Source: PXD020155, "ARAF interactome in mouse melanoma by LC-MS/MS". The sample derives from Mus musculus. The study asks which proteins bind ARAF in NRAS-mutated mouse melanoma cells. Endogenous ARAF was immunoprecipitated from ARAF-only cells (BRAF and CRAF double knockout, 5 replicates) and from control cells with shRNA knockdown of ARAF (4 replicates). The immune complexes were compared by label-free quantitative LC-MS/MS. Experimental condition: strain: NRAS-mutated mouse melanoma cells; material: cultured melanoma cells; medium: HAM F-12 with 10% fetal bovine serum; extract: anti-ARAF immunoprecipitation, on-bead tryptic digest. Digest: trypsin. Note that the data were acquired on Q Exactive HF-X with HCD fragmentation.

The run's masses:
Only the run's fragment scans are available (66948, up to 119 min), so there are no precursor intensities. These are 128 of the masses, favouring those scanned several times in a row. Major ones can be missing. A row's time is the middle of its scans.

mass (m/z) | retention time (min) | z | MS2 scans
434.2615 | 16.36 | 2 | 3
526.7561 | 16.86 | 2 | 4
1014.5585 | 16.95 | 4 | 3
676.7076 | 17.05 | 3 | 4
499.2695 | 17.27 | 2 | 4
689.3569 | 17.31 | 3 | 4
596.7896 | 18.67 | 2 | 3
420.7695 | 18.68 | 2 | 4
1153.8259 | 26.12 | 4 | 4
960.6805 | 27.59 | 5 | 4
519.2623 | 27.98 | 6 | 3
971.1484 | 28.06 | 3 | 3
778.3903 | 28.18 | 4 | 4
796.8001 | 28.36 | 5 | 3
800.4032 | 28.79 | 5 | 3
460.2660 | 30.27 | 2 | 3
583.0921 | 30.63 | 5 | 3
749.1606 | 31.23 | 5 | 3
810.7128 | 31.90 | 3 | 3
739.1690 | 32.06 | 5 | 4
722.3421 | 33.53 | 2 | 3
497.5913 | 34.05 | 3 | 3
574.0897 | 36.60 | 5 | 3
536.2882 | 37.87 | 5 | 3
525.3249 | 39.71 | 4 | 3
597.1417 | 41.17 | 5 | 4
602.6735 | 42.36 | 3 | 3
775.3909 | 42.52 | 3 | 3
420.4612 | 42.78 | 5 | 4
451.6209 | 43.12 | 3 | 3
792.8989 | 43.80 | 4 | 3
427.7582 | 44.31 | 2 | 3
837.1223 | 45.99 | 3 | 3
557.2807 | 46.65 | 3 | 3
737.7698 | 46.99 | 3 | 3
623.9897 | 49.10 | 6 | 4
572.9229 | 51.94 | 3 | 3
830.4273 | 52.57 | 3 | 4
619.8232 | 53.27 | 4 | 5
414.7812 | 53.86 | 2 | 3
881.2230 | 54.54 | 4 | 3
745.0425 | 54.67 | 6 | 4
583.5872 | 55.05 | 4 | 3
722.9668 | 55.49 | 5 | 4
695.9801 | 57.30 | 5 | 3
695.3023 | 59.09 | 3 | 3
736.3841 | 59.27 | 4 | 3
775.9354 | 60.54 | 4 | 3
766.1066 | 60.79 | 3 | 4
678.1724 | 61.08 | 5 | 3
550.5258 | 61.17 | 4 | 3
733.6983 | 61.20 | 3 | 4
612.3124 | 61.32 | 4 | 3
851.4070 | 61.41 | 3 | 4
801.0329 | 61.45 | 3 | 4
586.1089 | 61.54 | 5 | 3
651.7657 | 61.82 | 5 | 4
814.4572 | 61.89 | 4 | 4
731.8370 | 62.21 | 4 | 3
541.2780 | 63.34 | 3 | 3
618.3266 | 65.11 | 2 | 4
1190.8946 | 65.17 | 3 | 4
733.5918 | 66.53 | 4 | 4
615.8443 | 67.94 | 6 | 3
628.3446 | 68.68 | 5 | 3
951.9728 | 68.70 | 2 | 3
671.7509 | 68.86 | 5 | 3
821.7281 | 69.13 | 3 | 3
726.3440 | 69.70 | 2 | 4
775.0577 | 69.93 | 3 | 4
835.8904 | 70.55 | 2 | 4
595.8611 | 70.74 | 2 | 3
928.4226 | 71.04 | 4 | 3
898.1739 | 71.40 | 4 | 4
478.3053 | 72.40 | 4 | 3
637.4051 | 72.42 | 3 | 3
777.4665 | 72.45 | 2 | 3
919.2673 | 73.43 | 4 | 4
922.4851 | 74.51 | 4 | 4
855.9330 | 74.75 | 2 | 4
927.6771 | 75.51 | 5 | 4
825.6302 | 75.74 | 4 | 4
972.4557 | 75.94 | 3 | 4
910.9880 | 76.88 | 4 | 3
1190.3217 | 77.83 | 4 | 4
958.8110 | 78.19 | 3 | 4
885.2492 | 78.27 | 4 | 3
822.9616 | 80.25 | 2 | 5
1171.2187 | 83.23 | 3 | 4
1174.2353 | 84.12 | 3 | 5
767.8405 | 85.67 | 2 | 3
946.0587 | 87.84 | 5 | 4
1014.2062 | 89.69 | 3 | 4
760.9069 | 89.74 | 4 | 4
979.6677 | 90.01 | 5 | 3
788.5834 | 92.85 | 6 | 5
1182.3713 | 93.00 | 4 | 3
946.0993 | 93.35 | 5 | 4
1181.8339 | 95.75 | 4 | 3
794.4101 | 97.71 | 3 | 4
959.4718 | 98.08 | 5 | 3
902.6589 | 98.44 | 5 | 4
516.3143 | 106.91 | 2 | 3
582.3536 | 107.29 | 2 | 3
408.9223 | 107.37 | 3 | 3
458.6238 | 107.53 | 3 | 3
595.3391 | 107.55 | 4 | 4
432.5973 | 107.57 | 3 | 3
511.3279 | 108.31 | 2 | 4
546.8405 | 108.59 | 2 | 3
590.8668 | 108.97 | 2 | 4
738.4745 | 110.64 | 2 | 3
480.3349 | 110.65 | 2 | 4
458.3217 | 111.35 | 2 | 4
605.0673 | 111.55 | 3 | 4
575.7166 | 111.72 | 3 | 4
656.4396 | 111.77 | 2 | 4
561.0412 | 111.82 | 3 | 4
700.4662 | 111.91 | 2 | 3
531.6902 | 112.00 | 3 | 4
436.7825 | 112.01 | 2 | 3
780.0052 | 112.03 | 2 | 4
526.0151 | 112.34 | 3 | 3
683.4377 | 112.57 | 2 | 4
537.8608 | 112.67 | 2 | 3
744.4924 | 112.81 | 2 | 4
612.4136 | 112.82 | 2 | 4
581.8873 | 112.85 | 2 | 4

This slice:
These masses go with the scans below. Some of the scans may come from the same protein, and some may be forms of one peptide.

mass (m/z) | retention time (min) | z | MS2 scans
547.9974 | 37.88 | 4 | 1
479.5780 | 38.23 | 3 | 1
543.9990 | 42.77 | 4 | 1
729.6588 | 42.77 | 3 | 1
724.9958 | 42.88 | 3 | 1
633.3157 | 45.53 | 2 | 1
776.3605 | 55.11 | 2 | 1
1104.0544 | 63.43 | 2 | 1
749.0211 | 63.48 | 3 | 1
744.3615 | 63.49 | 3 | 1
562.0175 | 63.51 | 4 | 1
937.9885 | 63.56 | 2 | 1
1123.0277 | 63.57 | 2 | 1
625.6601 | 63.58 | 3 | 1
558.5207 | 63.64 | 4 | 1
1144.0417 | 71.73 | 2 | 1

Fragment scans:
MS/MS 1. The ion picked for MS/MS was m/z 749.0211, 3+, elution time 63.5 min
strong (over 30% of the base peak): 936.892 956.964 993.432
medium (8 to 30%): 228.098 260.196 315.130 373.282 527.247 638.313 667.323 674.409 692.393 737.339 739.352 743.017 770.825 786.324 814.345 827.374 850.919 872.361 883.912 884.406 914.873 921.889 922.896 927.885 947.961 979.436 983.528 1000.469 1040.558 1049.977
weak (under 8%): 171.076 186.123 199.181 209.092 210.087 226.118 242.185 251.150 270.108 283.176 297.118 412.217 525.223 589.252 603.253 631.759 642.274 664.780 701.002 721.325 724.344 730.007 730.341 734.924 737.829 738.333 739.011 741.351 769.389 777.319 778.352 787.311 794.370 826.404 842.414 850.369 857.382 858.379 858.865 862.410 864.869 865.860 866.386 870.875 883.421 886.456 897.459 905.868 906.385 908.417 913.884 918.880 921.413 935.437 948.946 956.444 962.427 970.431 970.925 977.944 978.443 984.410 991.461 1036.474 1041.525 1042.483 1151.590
Peptide: not identified

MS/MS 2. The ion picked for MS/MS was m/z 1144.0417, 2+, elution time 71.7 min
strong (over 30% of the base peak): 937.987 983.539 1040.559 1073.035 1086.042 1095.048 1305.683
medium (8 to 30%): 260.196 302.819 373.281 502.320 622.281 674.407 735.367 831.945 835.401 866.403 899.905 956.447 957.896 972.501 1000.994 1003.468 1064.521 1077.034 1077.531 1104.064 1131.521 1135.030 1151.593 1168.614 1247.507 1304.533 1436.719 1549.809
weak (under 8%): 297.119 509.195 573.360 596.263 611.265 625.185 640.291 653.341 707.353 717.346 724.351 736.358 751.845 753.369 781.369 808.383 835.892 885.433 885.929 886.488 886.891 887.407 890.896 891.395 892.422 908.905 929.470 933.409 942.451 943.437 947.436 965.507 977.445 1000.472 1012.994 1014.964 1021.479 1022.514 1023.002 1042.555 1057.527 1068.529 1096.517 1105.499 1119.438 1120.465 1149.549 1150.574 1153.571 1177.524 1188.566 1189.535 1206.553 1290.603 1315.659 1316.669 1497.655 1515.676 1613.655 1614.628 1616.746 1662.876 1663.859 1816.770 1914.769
Peptide: GSTS(ph)PDLLMHQGPPDTAEIIK
How sure: probable
Other possibilities: GST(ph)SPDLLMHQGPPDTAEIIK [unlikely]; GS(ph)TSPDLLMHQGPPDTAEIIK [unlikely]
Same sequence; the site is what is uncertain.
Source protein: Alpha-ketoglutarate dehydrogenase component 4 (Kgd4, Q9CQX8)
Ions assigned (first sequence): 260.196 y2; 373.281 y3; 502.320 y4; 573.360 y5; 611.265 int(PPDTAE); 625.185 b6; 640.291 b7-H3PO4; 653.341 y12^2; 674.407 y6; 707.353 int(PDLLMH); 753.369 b8-H3PO4; 831.945 y15^2; 886.488 y8; 908.905 b18-H3PO4^2; 929.470 y17-NH3^2; 937.987 y17^2; 957.896 b18^2; 972.501 y18-H3PO4^2; 983.539 y9; 1021.479 y18^2; 1023.002 y19-H3PO4^2; 1040.559 y10; 1095.048 prec-H3PO4^2; 1119.438 b10; 1135.030 prec-H2O^2; 1149.549 b11-H3PO4; 1151.593 y11-NH3; 1168.614 y11; 1206.553 b12-H3PO4; 1247.507 b11; 1304.533 b12; 1305.683 y12; 1436.719 y13; 1515.676 b15-H3PO4; 1549.809 y14; 1613.655 b15; 1616.746 b16-H3PO4; 1662.876 y15; 1914.769 b18

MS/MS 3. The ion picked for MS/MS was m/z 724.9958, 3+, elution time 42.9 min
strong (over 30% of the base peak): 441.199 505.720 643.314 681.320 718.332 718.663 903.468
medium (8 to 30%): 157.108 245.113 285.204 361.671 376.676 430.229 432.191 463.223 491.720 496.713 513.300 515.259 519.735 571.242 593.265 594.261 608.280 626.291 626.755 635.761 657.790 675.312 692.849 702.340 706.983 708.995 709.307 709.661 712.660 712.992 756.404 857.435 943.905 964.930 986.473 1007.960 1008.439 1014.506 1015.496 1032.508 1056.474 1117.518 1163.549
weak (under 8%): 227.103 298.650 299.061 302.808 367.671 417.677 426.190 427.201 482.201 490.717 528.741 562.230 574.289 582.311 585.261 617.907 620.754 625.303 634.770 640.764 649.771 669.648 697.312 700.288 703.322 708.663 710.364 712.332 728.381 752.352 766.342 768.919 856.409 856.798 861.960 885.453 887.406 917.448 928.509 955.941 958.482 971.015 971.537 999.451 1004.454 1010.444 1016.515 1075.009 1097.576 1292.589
Peptide: unidentified

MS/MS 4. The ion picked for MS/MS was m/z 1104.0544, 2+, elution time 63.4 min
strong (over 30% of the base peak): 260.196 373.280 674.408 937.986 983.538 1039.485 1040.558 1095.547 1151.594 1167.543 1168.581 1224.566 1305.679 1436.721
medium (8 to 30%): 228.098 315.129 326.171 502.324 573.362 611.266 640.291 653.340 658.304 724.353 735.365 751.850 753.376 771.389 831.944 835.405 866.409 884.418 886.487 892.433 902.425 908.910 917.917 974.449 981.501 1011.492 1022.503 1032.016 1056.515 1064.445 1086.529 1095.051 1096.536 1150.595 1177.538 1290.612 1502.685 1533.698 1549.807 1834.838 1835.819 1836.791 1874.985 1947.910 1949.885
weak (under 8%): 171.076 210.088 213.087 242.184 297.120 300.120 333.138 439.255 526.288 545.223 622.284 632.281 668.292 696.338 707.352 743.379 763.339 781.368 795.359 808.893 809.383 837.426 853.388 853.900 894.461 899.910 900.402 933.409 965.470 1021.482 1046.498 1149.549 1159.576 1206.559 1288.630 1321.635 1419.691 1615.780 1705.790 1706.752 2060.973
Compared with scan 2, this peptide measures about 79.97 Da lighter. Shared peaks include scan 2's y9, y10, y12, y12^2, y13, y14, y15^2 and y17^2. Shifted by that mass: that scan's b6 to 545.223, b10 to 1039.485, b11 to 1167.543, b12 to 1224.566, b15 to 1533.698.
Peptide: GSTSPDLLMHQGPPDTAEIIK
How sure: confident
Other possibilities: none
Source protein: Alpha-ketoglutarate dehydrogenase component 4 (Kgd4, Q9CQX8)
Ions assigned: 213.087 int(PD); 228.098 b3-H2O; 242.184 y2-H2O; 260.196 y2; 300.120 int(SPD); 315.129 b4-H2O; 326.171 int(PDL); 333.138 b4; 373.280 y3; 439.255 int(PDLL); 502.324 y4; 545.223 b6; 573.362 y5; 611.266 int(PPDTAE); 640.291 b7-H2O; 653.340 y12^2; 658.304 b7; 674.408 y6; 707.352 int(PDLLMH); 753.376 b8-H2O; 771.389 b8; 831.944 y15^2; 853.388 b17^2; 884.418 b9-H2O; 886.487 y8; 902.425 b9; 908.910 b18-H2O^2; 917.917 b18^2; 937.986 y17^2; 974.449 b19^2; 981.501 y18^2; 983.538 y9; 1011.492 a10; 1021.482 b10-H2O; 1032.016 y19^2; 1039.485 b10; 1040.558 y10; 1095.051 prec-H2O^2; 1095.547 prec-NH3^2; 1151.594 y11-NH3; 1167.543 b11; 1206.559 b12-H2O; 1224.566 b12; 1305.679 y12; 1419.691 y13-NH3; 1436.721 y13; 1533.698 b15; 1549.807 y14; 1705.790 b17; 1834.838 b18; 1874.985 y17; 1947.910 b19; 2060.973 b20

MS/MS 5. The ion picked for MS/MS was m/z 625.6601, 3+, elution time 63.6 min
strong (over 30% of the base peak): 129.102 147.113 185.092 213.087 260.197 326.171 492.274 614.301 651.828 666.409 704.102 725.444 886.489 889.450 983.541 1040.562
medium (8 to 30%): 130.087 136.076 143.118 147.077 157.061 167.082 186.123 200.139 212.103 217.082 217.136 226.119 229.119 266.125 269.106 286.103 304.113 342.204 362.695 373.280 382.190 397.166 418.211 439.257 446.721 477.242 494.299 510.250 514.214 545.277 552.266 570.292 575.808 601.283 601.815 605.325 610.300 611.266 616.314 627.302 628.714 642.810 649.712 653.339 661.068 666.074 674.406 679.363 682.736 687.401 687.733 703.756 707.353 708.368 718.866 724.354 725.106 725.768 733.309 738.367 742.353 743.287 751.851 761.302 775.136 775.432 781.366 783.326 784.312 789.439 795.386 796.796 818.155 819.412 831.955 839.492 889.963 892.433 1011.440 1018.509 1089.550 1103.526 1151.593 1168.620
Relative to scan 4, this peptide measures about 332.14 Da lighter. Recurring here: that scan's y2, y3, y6, y8, y9, y10, y12^2 and y15^2. Moved by the same mass: scan 4's b6 to 213.087 (b2 here), b7 to 326.171 (b3 here), b8 to 439.257 (b4 here), b9 to 570.292 (b5 here), b10 to 707.353 (b6 here).
Peptide: PDLLMHQGPPDTAEIIK
How sure: confident
Other possibilities: none
Source protein: Alpha-ketoglutarate dehydrogenase component 4 (Kgd4, Q9CQX8)
Ions assigned: 129.102 y1-H2O; 130.087 y1-NH3; 147.113 y1; 185.092 a2; 213.087 b2; 217.082 int(DT); 229.119 int(DL); 260.197 y2; 266.125 int(HQ); 269.106 int(MH); 326.171 b3; 342.204 int(DLL); 373.280 y3; 382.190 int(LMH); 397.166 int(MHQ); 418.211 b7^2; 439.257 b4; 446.721 b8^2; 492.274 y9^2; 510.250 int(LMHQ); 514.214 int(PDTAE); 570.292 b5; 575.808 y11-H2O^2; 601.283 b11^2; 611.266 int(PPDTAE); 627.302 int(PDTAEI); 642.810 b12-H2O^2; 653.339 y12^2; 674.406 y6; 679.363 a6; 707.353 b6; 718.866 y13^2; 751.851 b14^2; 789.439 y7; 831.955 y15^2; 886.489 y8; 892.433 b8; 983.541 y9; 1040.562 y10; 1151.593 y11-NH3; 1168.620 y11

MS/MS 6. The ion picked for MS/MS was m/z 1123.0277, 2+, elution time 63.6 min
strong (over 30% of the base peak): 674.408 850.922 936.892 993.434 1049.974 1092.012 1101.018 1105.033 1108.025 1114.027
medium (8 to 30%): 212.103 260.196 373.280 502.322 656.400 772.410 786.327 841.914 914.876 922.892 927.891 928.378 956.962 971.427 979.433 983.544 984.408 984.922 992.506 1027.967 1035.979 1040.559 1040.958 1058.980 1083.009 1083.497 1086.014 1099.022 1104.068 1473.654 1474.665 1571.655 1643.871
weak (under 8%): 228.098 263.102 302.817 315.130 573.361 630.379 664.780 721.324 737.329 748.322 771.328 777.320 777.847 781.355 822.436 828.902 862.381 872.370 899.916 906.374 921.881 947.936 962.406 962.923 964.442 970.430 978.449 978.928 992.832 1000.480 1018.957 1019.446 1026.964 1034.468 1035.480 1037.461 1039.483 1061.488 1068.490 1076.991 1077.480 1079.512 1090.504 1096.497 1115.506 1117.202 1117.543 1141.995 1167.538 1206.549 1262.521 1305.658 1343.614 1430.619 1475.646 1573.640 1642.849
Peptide: unidentified

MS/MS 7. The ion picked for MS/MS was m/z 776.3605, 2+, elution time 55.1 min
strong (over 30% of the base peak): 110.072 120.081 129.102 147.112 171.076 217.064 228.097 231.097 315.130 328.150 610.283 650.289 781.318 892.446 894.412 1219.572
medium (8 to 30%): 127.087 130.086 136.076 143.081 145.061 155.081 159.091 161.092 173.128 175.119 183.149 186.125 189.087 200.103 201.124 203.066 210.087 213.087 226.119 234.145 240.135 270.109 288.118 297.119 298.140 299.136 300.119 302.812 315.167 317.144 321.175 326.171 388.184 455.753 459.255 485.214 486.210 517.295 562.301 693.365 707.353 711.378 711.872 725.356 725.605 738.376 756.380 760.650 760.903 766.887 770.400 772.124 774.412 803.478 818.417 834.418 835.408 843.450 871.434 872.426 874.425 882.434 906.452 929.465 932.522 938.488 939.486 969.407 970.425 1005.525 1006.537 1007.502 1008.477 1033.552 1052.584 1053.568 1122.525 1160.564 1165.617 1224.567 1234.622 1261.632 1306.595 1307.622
Compared with scan 4, this peptide measures about 655.39 Da lighter. The peaks in common include that scan's b12. Shifted by that mass: scan 4's y8 to 231.097 (y2 here), y9 to 328.150 (y3 here), y12 to 650.289 (y6 here), y13 to 781.318 (y7 here), y14 to 894.412 (y8 here).
Peptide: GSTSPDLLMHQGPPD
How sure: confident
Other possibilities: none
Source protein: Alpha-ketoglutarate dehydrogenase component 4 (Kgd4, Q9CQX8)
Ions assigned: 110.072 imm(H); 145.061 b2; 213.087 y2-H2O; 228.097 b3-H2O; 231.097 y2; 300.119 int(SPD); 315.130 b4-H2O; 326.171 int(PDL); 328.150 y3; 610.283 y11^2; 650.289 y6; 707.353 int(PDLLMH); 781.318 y7; 894.412 y8; 1007.502 y9; 1122.525 y10; 1219.572 y11; 1224.567 b12; 1306.595 y12

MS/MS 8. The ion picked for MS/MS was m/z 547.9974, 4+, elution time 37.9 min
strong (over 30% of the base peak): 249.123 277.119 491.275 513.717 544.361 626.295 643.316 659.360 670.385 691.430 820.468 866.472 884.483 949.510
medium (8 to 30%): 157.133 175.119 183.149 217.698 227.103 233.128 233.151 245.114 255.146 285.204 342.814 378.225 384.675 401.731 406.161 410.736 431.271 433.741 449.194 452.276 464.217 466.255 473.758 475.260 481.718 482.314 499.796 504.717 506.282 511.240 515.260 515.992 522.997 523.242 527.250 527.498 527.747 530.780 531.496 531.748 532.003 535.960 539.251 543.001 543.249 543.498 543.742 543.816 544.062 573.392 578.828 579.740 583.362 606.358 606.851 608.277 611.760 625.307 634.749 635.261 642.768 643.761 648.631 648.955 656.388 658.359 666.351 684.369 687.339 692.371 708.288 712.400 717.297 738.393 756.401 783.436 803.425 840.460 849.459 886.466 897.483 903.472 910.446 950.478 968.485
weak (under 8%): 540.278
Peptide: RKPM(ox)SQEEMEFIQRGGPE with an aluminium ion in place of three protons (+23.958 Da); the site is not settled
How sure: unlikely
Other possibilities: none
Source protein: Alpha-ketoglutarate dehydrogenase component 4 (Kgd4, Q9CQX8), if the peptide is right
Ions assigned: 227.103 y2-H2O; 245.114 y2; 249.123 y5-H2O^2; 285.204 b2; 342.814 b8^3; 449.194 b7^2; 504.717 b8-H2O^2; 513.717 b8^2; 515.260 y5; 532.003 prec-CH4SO^4; 543.498 prec-H2O^4; 543.742 prec-NH3^4; 625.307 y6-H2O; 626.295 y6-NH3; 634.749 b10-H2O^2; 643.316 y6; 643.761 b10^2; 648.955 b16^3; 708.288 b11-H2O^2; 717.297 b11^2; 738.393 y7-H2O; 756.401 y7; 903.472 y8

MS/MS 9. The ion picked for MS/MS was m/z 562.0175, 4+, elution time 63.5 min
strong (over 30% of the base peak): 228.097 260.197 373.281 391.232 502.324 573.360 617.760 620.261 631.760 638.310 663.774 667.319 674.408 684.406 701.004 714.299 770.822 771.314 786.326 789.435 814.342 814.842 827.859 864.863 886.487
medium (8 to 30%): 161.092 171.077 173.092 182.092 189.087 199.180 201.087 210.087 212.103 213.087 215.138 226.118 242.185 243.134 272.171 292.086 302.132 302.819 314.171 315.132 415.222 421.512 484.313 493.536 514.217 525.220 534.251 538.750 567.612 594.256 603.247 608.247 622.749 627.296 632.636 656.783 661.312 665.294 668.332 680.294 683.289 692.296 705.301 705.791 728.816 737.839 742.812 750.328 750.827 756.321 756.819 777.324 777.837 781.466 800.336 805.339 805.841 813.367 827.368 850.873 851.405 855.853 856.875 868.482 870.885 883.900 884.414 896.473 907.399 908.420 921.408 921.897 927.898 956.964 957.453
Peptide: no peptide assigned

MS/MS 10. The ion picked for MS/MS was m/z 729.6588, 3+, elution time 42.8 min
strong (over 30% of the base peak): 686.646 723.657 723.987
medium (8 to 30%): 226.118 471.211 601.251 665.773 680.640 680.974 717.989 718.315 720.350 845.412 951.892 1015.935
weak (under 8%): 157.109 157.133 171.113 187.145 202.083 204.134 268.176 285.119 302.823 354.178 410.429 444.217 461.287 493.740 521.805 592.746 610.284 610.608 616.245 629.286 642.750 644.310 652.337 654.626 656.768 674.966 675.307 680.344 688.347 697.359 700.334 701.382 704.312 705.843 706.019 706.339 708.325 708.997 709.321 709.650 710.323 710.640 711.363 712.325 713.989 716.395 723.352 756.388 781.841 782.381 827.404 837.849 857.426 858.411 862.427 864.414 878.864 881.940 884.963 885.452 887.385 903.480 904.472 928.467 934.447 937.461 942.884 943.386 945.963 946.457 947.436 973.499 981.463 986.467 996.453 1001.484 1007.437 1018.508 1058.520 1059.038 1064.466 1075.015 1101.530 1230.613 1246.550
Peptide: RKPMSQEEMEFIQRGGPE plus a calcium ion in place of two protons (+37.947 Da), site not determined
How sure: unlikely
Other possibilities: none
Source protein: Alpha-ketoglutarate dehydrogenase component 4 (Kgd4, Q9CQX8), if the peptide is right
Ions assigned: 268.176 b2-NH3; 493.740 b8^2; 592.746 y10-NH3^2; 601.251 y10^2; 642.750 b10^2; 656.768 y11-H2O^2; 665.773 y11^2; 711.363 b6-NH3; 723.657 prec-H2O^3; 723.987 prec-NH3^3; 756.388 y7; 837.849 y14^2; 857.426 b7; 885.452 y8-H2O; 903.480 y8; 942.884 y16-H2O^2; 943.386 y16-NH3^2; 951.892 y16^2; 986.467 b8; 1007.437 y17-NH3^2; 1015.935 y17^2

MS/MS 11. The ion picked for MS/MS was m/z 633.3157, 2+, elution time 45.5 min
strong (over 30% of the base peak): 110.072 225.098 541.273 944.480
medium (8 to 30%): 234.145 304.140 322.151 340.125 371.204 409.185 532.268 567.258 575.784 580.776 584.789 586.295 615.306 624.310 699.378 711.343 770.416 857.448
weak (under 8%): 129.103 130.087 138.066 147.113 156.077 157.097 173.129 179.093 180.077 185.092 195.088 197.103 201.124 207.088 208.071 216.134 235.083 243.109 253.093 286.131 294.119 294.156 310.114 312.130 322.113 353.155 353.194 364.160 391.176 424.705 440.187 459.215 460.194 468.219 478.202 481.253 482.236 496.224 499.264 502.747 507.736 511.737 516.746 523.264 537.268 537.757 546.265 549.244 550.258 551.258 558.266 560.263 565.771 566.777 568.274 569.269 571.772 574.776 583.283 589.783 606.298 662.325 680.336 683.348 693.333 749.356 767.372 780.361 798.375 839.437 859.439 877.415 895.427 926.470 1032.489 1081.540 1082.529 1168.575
Peptide: PSHSSAISQHSK
How sure: confident
Other possibilities: none
Source protein: Alpha-ketoglutarate dehydrogenase component 4 (Kgd4, Q9CQX8)
Ions assigned: 110.072 imm(H); 129.103 y1-H2O; 130.087 y1-NH3; 147.113 y1; 157.097 a2; 173.129 int(IS-CO); 185.092 b2; 197.103 int(SH-CO); 201.124 int(IS); 207.088 int(SH-H2O); 216.134 y2-H2O; 225.098 int(SH); 234.145 y2; 294.119 int(SHS-H2O); 294.156 a3; 304.140 b3-H2O; 312.130 int(SHS); 322.151 b3; 353.155 int(SQH); 353.194 y3-H2O; 371.204 y3; 391.176 b4-H2O; 409.185 b4; 440.187 int(SQHS); 478.202 b5-H2O; 481.253 y4-H2O; 482.236 y4-NH3; 499.264 y4; 516.746 b10^2; 532.268 y10-H2O^2; 541.273 y10^2; 549.244 b6-H2O; 551.258 b11-H2O^2; 560.263 b11^2; 567.258 b6; 569.269 y5-NH3; 575.784 y11-H2O^2; 584.789 y11^2; 586.295 y5; 624.310 prec-H2O^2; 662.325 b7-H2O; 680.336 b7; 699.378 y6; 749.356 b8-H2O; 767.372 b8; 770.416 y7; 839.437 y8-H2O; 857.448 y8; 877.415 b9-H2O; 895.427 b9; 926.470 y9-H2O; 944.480 y9; 1032.489 b10; 1081.540 y10; 1168.575 y11

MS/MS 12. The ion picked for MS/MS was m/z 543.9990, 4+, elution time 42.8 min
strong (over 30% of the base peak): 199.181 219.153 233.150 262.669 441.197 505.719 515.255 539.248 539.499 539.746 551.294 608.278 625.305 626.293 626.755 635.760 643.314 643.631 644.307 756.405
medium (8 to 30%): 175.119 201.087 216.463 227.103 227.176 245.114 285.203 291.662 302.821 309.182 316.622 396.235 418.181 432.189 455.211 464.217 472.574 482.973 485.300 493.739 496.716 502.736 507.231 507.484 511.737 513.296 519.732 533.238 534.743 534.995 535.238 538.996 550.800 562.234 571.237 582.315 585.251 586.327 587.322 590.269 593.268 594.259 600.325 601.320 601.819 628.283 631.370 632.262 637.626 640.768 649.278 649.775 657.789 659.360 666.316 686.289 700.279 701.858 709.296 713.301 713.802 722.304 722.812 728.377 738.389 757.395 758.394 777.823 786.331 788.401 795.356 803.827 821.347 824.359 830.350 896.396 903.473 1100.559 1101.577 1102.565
Peptide: RKPMSQEEMEFIQRGGPE, carrying an aluminium ion in place of three protons (+23.958 Da) at an undetermined site
How sure: probable
Other possibilities: none
Source protein: Alpha-ketoglutarate dehydrogenase component 4 (Kgd4, Q9CQX8)
Ions assigned: 227.103 y2-H2O; 245.114 y2; 285.203 b2; 291.662 b5-H2O^2; 485.300 a4; 493.739 b8^2; 513.296 b4; 515.255 y5; 519.732 y9-H2O^2; 539.499 prec-H2O^4; 539.746 prec-NH3^4; 582.315 b5-H2O; 585.251 y10-H2O^2; 594.259 y10^2; 600.325 b5; 625.305 y6-H2O; 626.293 y6-NH3; 626.755 b10-H2O^2; 635.760 b10^2; 643.314 y6; 643.631 b16^3; 649.775 y11-H2O^2; 700.279 b11-H2O^2; 709.296 b11^2; 728.377 b6; 738.389 y7-H2O; 756.405 y7; 821.347 b13-NH3^2; 903.473 y8

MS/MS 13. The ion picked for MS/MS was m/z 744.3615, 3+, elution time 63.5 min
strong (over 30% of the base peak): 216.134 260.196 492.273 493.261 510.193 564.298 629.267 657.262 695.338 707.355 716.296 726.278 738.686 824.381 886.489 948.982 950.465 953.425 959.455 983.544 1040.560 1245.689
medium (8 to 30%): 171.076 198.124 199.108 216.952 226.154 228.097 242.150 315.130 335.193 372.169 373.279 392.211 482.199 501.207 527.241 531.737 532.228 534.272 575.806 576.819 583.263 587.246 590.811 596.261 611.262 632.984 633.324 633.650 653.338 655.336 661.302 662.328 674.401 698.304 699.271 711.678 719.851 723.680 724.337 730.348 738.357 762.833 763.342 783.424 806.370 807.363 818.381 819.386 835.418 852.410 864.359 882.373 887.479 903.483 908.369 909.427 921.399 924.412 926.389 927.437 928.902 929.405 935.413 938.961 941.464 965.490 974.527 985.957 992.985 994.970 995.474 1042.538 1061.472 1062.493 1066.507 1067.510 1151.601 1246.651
Peptide: GSTSPDLLMHQGPPDTAEIIK and an aluminium ion in place of three protons (+23.958 Da), position not fixed by the fragments
How sure: possible
Other possibilities: none
Source protein: Alpha-ketoglutarate dehydrogenase component 4 (Kgd4, Q9CQX8), if the peptide is right
Ions assigned: 228.097 b3-H2O; 260.196 y2; 315.130 b4-H2O; 373.279 y3; 492.273 y9^2; 532.228 b10^2; 575.806 y11-H2O^2; 587.246 b11-H2O^2; 596.261 b11^2; 611.262 int(PPDTAE); 653.338 y12^2; 674.401 y6; 738.357 prec-H2O^3; 738.686 prec-NH3^3; 886.489 y8; 908.369 b9-H2O; 921.399 b18-NH3^2; 926.389 b9; 941.464 y17-NH3^2; 983.544 y9; 1040.560 y10; 1151.601 y11-NH3

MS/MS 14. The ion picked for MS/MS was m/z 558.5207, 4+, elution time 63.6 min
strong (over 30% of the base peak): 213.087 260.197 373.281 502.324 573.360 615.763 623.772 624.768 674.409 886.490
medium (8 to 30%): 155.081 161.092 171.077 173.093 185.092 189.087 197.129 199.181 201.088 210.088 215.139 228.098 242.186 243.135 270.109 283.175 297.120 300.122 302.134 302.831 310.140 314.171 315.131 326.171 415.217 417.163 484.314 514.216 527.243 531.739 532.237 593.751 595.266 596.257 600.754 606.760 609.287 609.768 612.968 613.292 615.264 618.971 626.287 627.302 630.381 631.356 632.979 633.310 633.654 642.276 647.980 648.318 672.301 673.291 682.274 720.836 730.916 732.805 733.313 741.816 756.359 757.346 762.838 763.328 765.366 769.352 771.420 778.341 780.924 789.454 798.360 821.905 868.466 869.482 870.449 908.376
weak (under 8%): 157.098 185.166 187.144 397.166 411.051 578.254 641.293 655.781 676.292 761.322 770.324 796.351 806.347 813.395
Compared with scan 4, the neutral mass is about 23.96 Da heavier. Shared peaks include that scan's y2, y3, y4, y5, y6 and y8.
Peptide: GSTSPDLLMHQGPPDTAEIIK + an aluminium ion in place of three protons (+23.958 Da) (site open)
How sure: probable
Other possibilities: none
Source protein: Alpha-ketoglutarate dehydrogenase component 4 (Kgd4, Q9CQX8)
Ions assigned: 187.144 y3^2; 228.098 b3-H2O; 242.186 y2-H2O; 260.197 y2; 302.134 int(TAE); 310.140 int(PPD); 314.171 int(AEI); 315.131 b4-H2O; 373.281 y3; 397.166 int(MHQ); 415.217 int(TAEI); 417.163 int(DTAE); 484.314 y4-H2O; 502.324 y4; 514.216 int(PDTAE); 573.360 y5; 596.257 b11^2; 615.763 b12-H2O^2; 624.768 b12^2; 627.302 int(PDTAEI); 633.654 y17^3; 673.291 b13^2; 674.409 y6; 770.324 b15-H2O^2; 771.420 y7-H2O; 886.490 y8; 908.376 b9-H2O

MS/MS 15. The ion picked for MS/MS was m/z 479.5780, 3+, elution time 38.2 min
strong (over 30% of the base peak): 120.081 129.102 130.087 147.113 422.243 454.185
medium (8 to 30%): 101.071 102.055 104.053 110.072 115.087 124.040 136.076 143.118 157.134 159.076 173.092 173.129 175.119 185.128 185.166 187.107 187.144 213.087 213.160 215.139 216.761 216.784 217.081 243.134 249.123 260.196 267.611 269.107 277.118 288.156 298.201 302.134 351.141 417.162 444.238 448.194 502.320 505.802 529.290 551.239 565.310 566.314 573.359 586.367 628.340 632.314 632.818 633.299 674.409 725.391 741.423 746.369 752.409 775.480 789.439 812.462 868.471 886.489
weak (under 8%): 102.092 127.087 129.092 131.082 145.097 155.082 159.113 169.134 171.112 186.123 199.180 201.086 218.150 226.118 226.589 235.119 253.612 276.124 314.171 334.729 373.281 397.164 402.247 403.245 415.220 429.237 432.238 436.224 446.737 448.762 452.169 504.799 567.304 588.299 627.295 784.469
Relative to scan 5, the neutral mass is about 438.25 Da lighter. Recurring here: that scan's y1, y2, y3, y6, y7 and y8. Moved by the same mass: scan 5's b6 to 269.107 (b2 here), b8 to 454.185 (b4 here).
Peptide: MHQGPPDTAEIIK
How sure: confident
Other possibilities: none
Source protein: Alpha-ketoglutarate dehydrogenase component 4 (Kgd4, Q9CQX8)
Ions assigned: 101.071 imm(Q); 102.055 imm(E); 104.053 imm(M); 110.072 imm(H); 129.102 y1-H2O; 130.087 y1-NH3; 147.113 y1; 187.144 y3^2; 260.196 y2; 267.611 b5-NH3^2; 269.107 b2; 276.124 b5^2; 302.134 int(TAE); 314.171 int(AEI); 373.281 y3; 397.164 b3; 415.220 int(TAEI); 417.162 int(DTAE); 454.185 b4; 502.320 y4; 551.239 b5; 573.359 y5; 627.295 int(PDTAEI); 674.409 y6; 789.439 y7; 868.471 y8-H2O; 886.489 y8

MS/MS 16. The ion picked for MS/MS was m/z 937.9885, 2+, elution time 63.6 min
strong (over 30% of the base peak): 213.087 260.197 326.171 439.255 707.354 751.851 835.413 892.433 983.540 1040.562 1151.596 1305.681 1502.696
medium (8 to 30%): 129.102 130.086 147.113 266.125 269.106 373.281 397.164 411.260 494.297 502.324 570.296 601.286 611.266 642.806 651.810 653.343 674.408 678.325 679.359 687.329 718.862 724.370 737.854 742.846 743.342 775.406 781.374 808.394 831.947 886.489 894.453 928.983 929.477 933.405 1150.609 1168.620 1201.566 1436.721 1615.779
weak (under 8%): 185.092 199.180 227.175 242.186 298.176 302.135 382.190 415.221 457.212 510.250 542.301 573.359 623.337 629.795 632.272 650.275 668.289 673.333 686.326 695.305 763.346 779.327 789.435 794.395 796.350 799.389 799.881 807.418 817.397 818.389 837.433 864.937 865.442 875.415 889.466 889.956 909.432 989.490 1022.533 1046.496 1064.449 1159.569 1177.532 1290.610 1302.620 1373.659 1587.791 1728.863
The same neutral mass as scan 5, at another charge and at about the same time. The peaks in common include that scan's y7, y8, y9, y10, y11, y12^2, y13^2 and y15^2.
Peptide: PDLLMHQGPPDTAEIIK
How sure: confident
Other possibilities: none
Source protein: Alpha-ketoglutarate dehydrogenase component 4 (Kgd4, Q9CQX8)
Ions assigned: 129.102 y1-H2O; 130.086 y1-NH3; 147.113 y1; 185.092 a2; 199.180 int(LL-CO); 213.087 b2; 227.175 int(LL); 242.186 y2-H2O; 260.197 y2; 266.125 int(HQ); 269.106 int(MH); 298.176 a3; 302.135 int(TAE); 326.171 b3; 373.281 y3; 382.190 int(LMH); 397.164 int(MHQ); 411.260 a4; 415.221 int(TAEI); 439.255 b4; 502.324 y4; 510.250 int(LMHQ); 542.301 a5; 570.296 b5; 573.359 y5; 601.286 b11^2; 611.266 int(PPDTAE); 642.806 b12-H2O^2; 651.810 b12^2; 653.343 y12^2; 674.408 y6; 678.325 b13-H2O^2; 679.359 a6; 687.329 b13^2; 707.354 b6; 718.862 y13^2; 742.846 b14-H2O^2; 743.342 b14-NH3^2; 751.851 b14^2; 775.406 y14^2; 789.435 y7; 799.389 b15-H2O^2; 799.881 b15-NH3^2; 807.418 a7; 808.394 b15^2; 817.397 b7-H2O; 818.389 b7-NH3; 831.947 y15^2; 835.413 b7; 864.937 b16^2; 865.442 b16^2 M+1; 875.415 b8-NH3; 886.489 y8; 889.466 y16^2; 892.433 b8; 928.983 prec-H2O^2; 929.477 prec-NH3^2; 983.540 y9; 989.490 b9; 1040.562 y10; 1150.609 y11-H2O; 1151.596 y11-NH3; 1168.620 y11; 1201.566 b11; 1302.620 b12; 1305.681 y12; 1373.659 b13; 1436.721 y13; 1502.696 b14; 1587.791 a15; 1615.779 b15; 1728.863 b16

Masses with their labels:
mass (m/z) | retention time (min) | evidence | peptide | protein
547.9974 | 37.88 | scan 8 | RKPM(ox)SQEEMEFIQRGGPE with an aluminium ion in place of three protons (+23.958 Da) (unlocalised) (only a guess) | Kgd4, if the peptide is right
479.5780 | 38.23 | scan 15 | MHQGPPDTAEIIK | Kgd4
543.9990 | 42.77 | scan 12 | RKPMSQEEMEFIQRGGPE + an aluminium ion in place of three protons (+23.958 Da) (site open) | Kgd4
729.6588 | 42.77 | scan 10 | RKPMSQEEMEFIQRGGPE and a calcium ion in place of two protons (+37.947 Da), position not fixed by the fragments (only a guess) | Kgd4, if the peptide is right
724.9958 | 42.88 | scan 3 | unassigned | -
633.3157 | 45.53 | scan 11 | PSHSSAISQHSK | Kgd4
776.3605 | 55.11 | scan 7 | GSTSPDLLMHQGPPD | Kgd4
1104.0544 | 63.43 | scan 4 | GSTSPDLLMHQGPPDTAEIIK | Kgd4
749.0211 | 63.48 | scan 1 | unassigned | -
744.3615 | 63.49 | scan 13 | GSTSPDLLMHQGPPDTAEIIK with an aluminium ion in place of three protons (+23.958 Da) (unlocalised) (only a guess) | Kgd4, if the peptide is right
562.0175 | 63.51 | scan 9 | unassigned | -
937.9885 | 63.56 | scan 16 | PDLLMHQGPPDTAEIIK | Kgd4
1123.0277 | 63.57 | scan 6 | unassigned | -
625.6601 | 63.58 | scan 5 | PDLLMHQGPPDTAEIIK | Kgd4
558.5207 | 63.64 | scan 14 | GSTSPDLLMHQGPPDTAEIIK with an aluminium ion in place of three protons (+23.958 Da); the site is not settled | Kgd4
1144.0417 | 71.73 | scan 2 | GSTS(ph)PDLLMHQGPPDTAEIIK (site uncertain) | Kgd4

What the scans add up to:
- Scans 2, 4, 5, 7, 11, 12, 14, 15 and 16: 6 peptides of Alpha-ketoglutarate dehydrogenase component 4 (Kgd4, Q9CQX8). These scans cover residues 45-77 and 85-102 of its 102 residues. Scans 8, 10 and 13 may belong here too.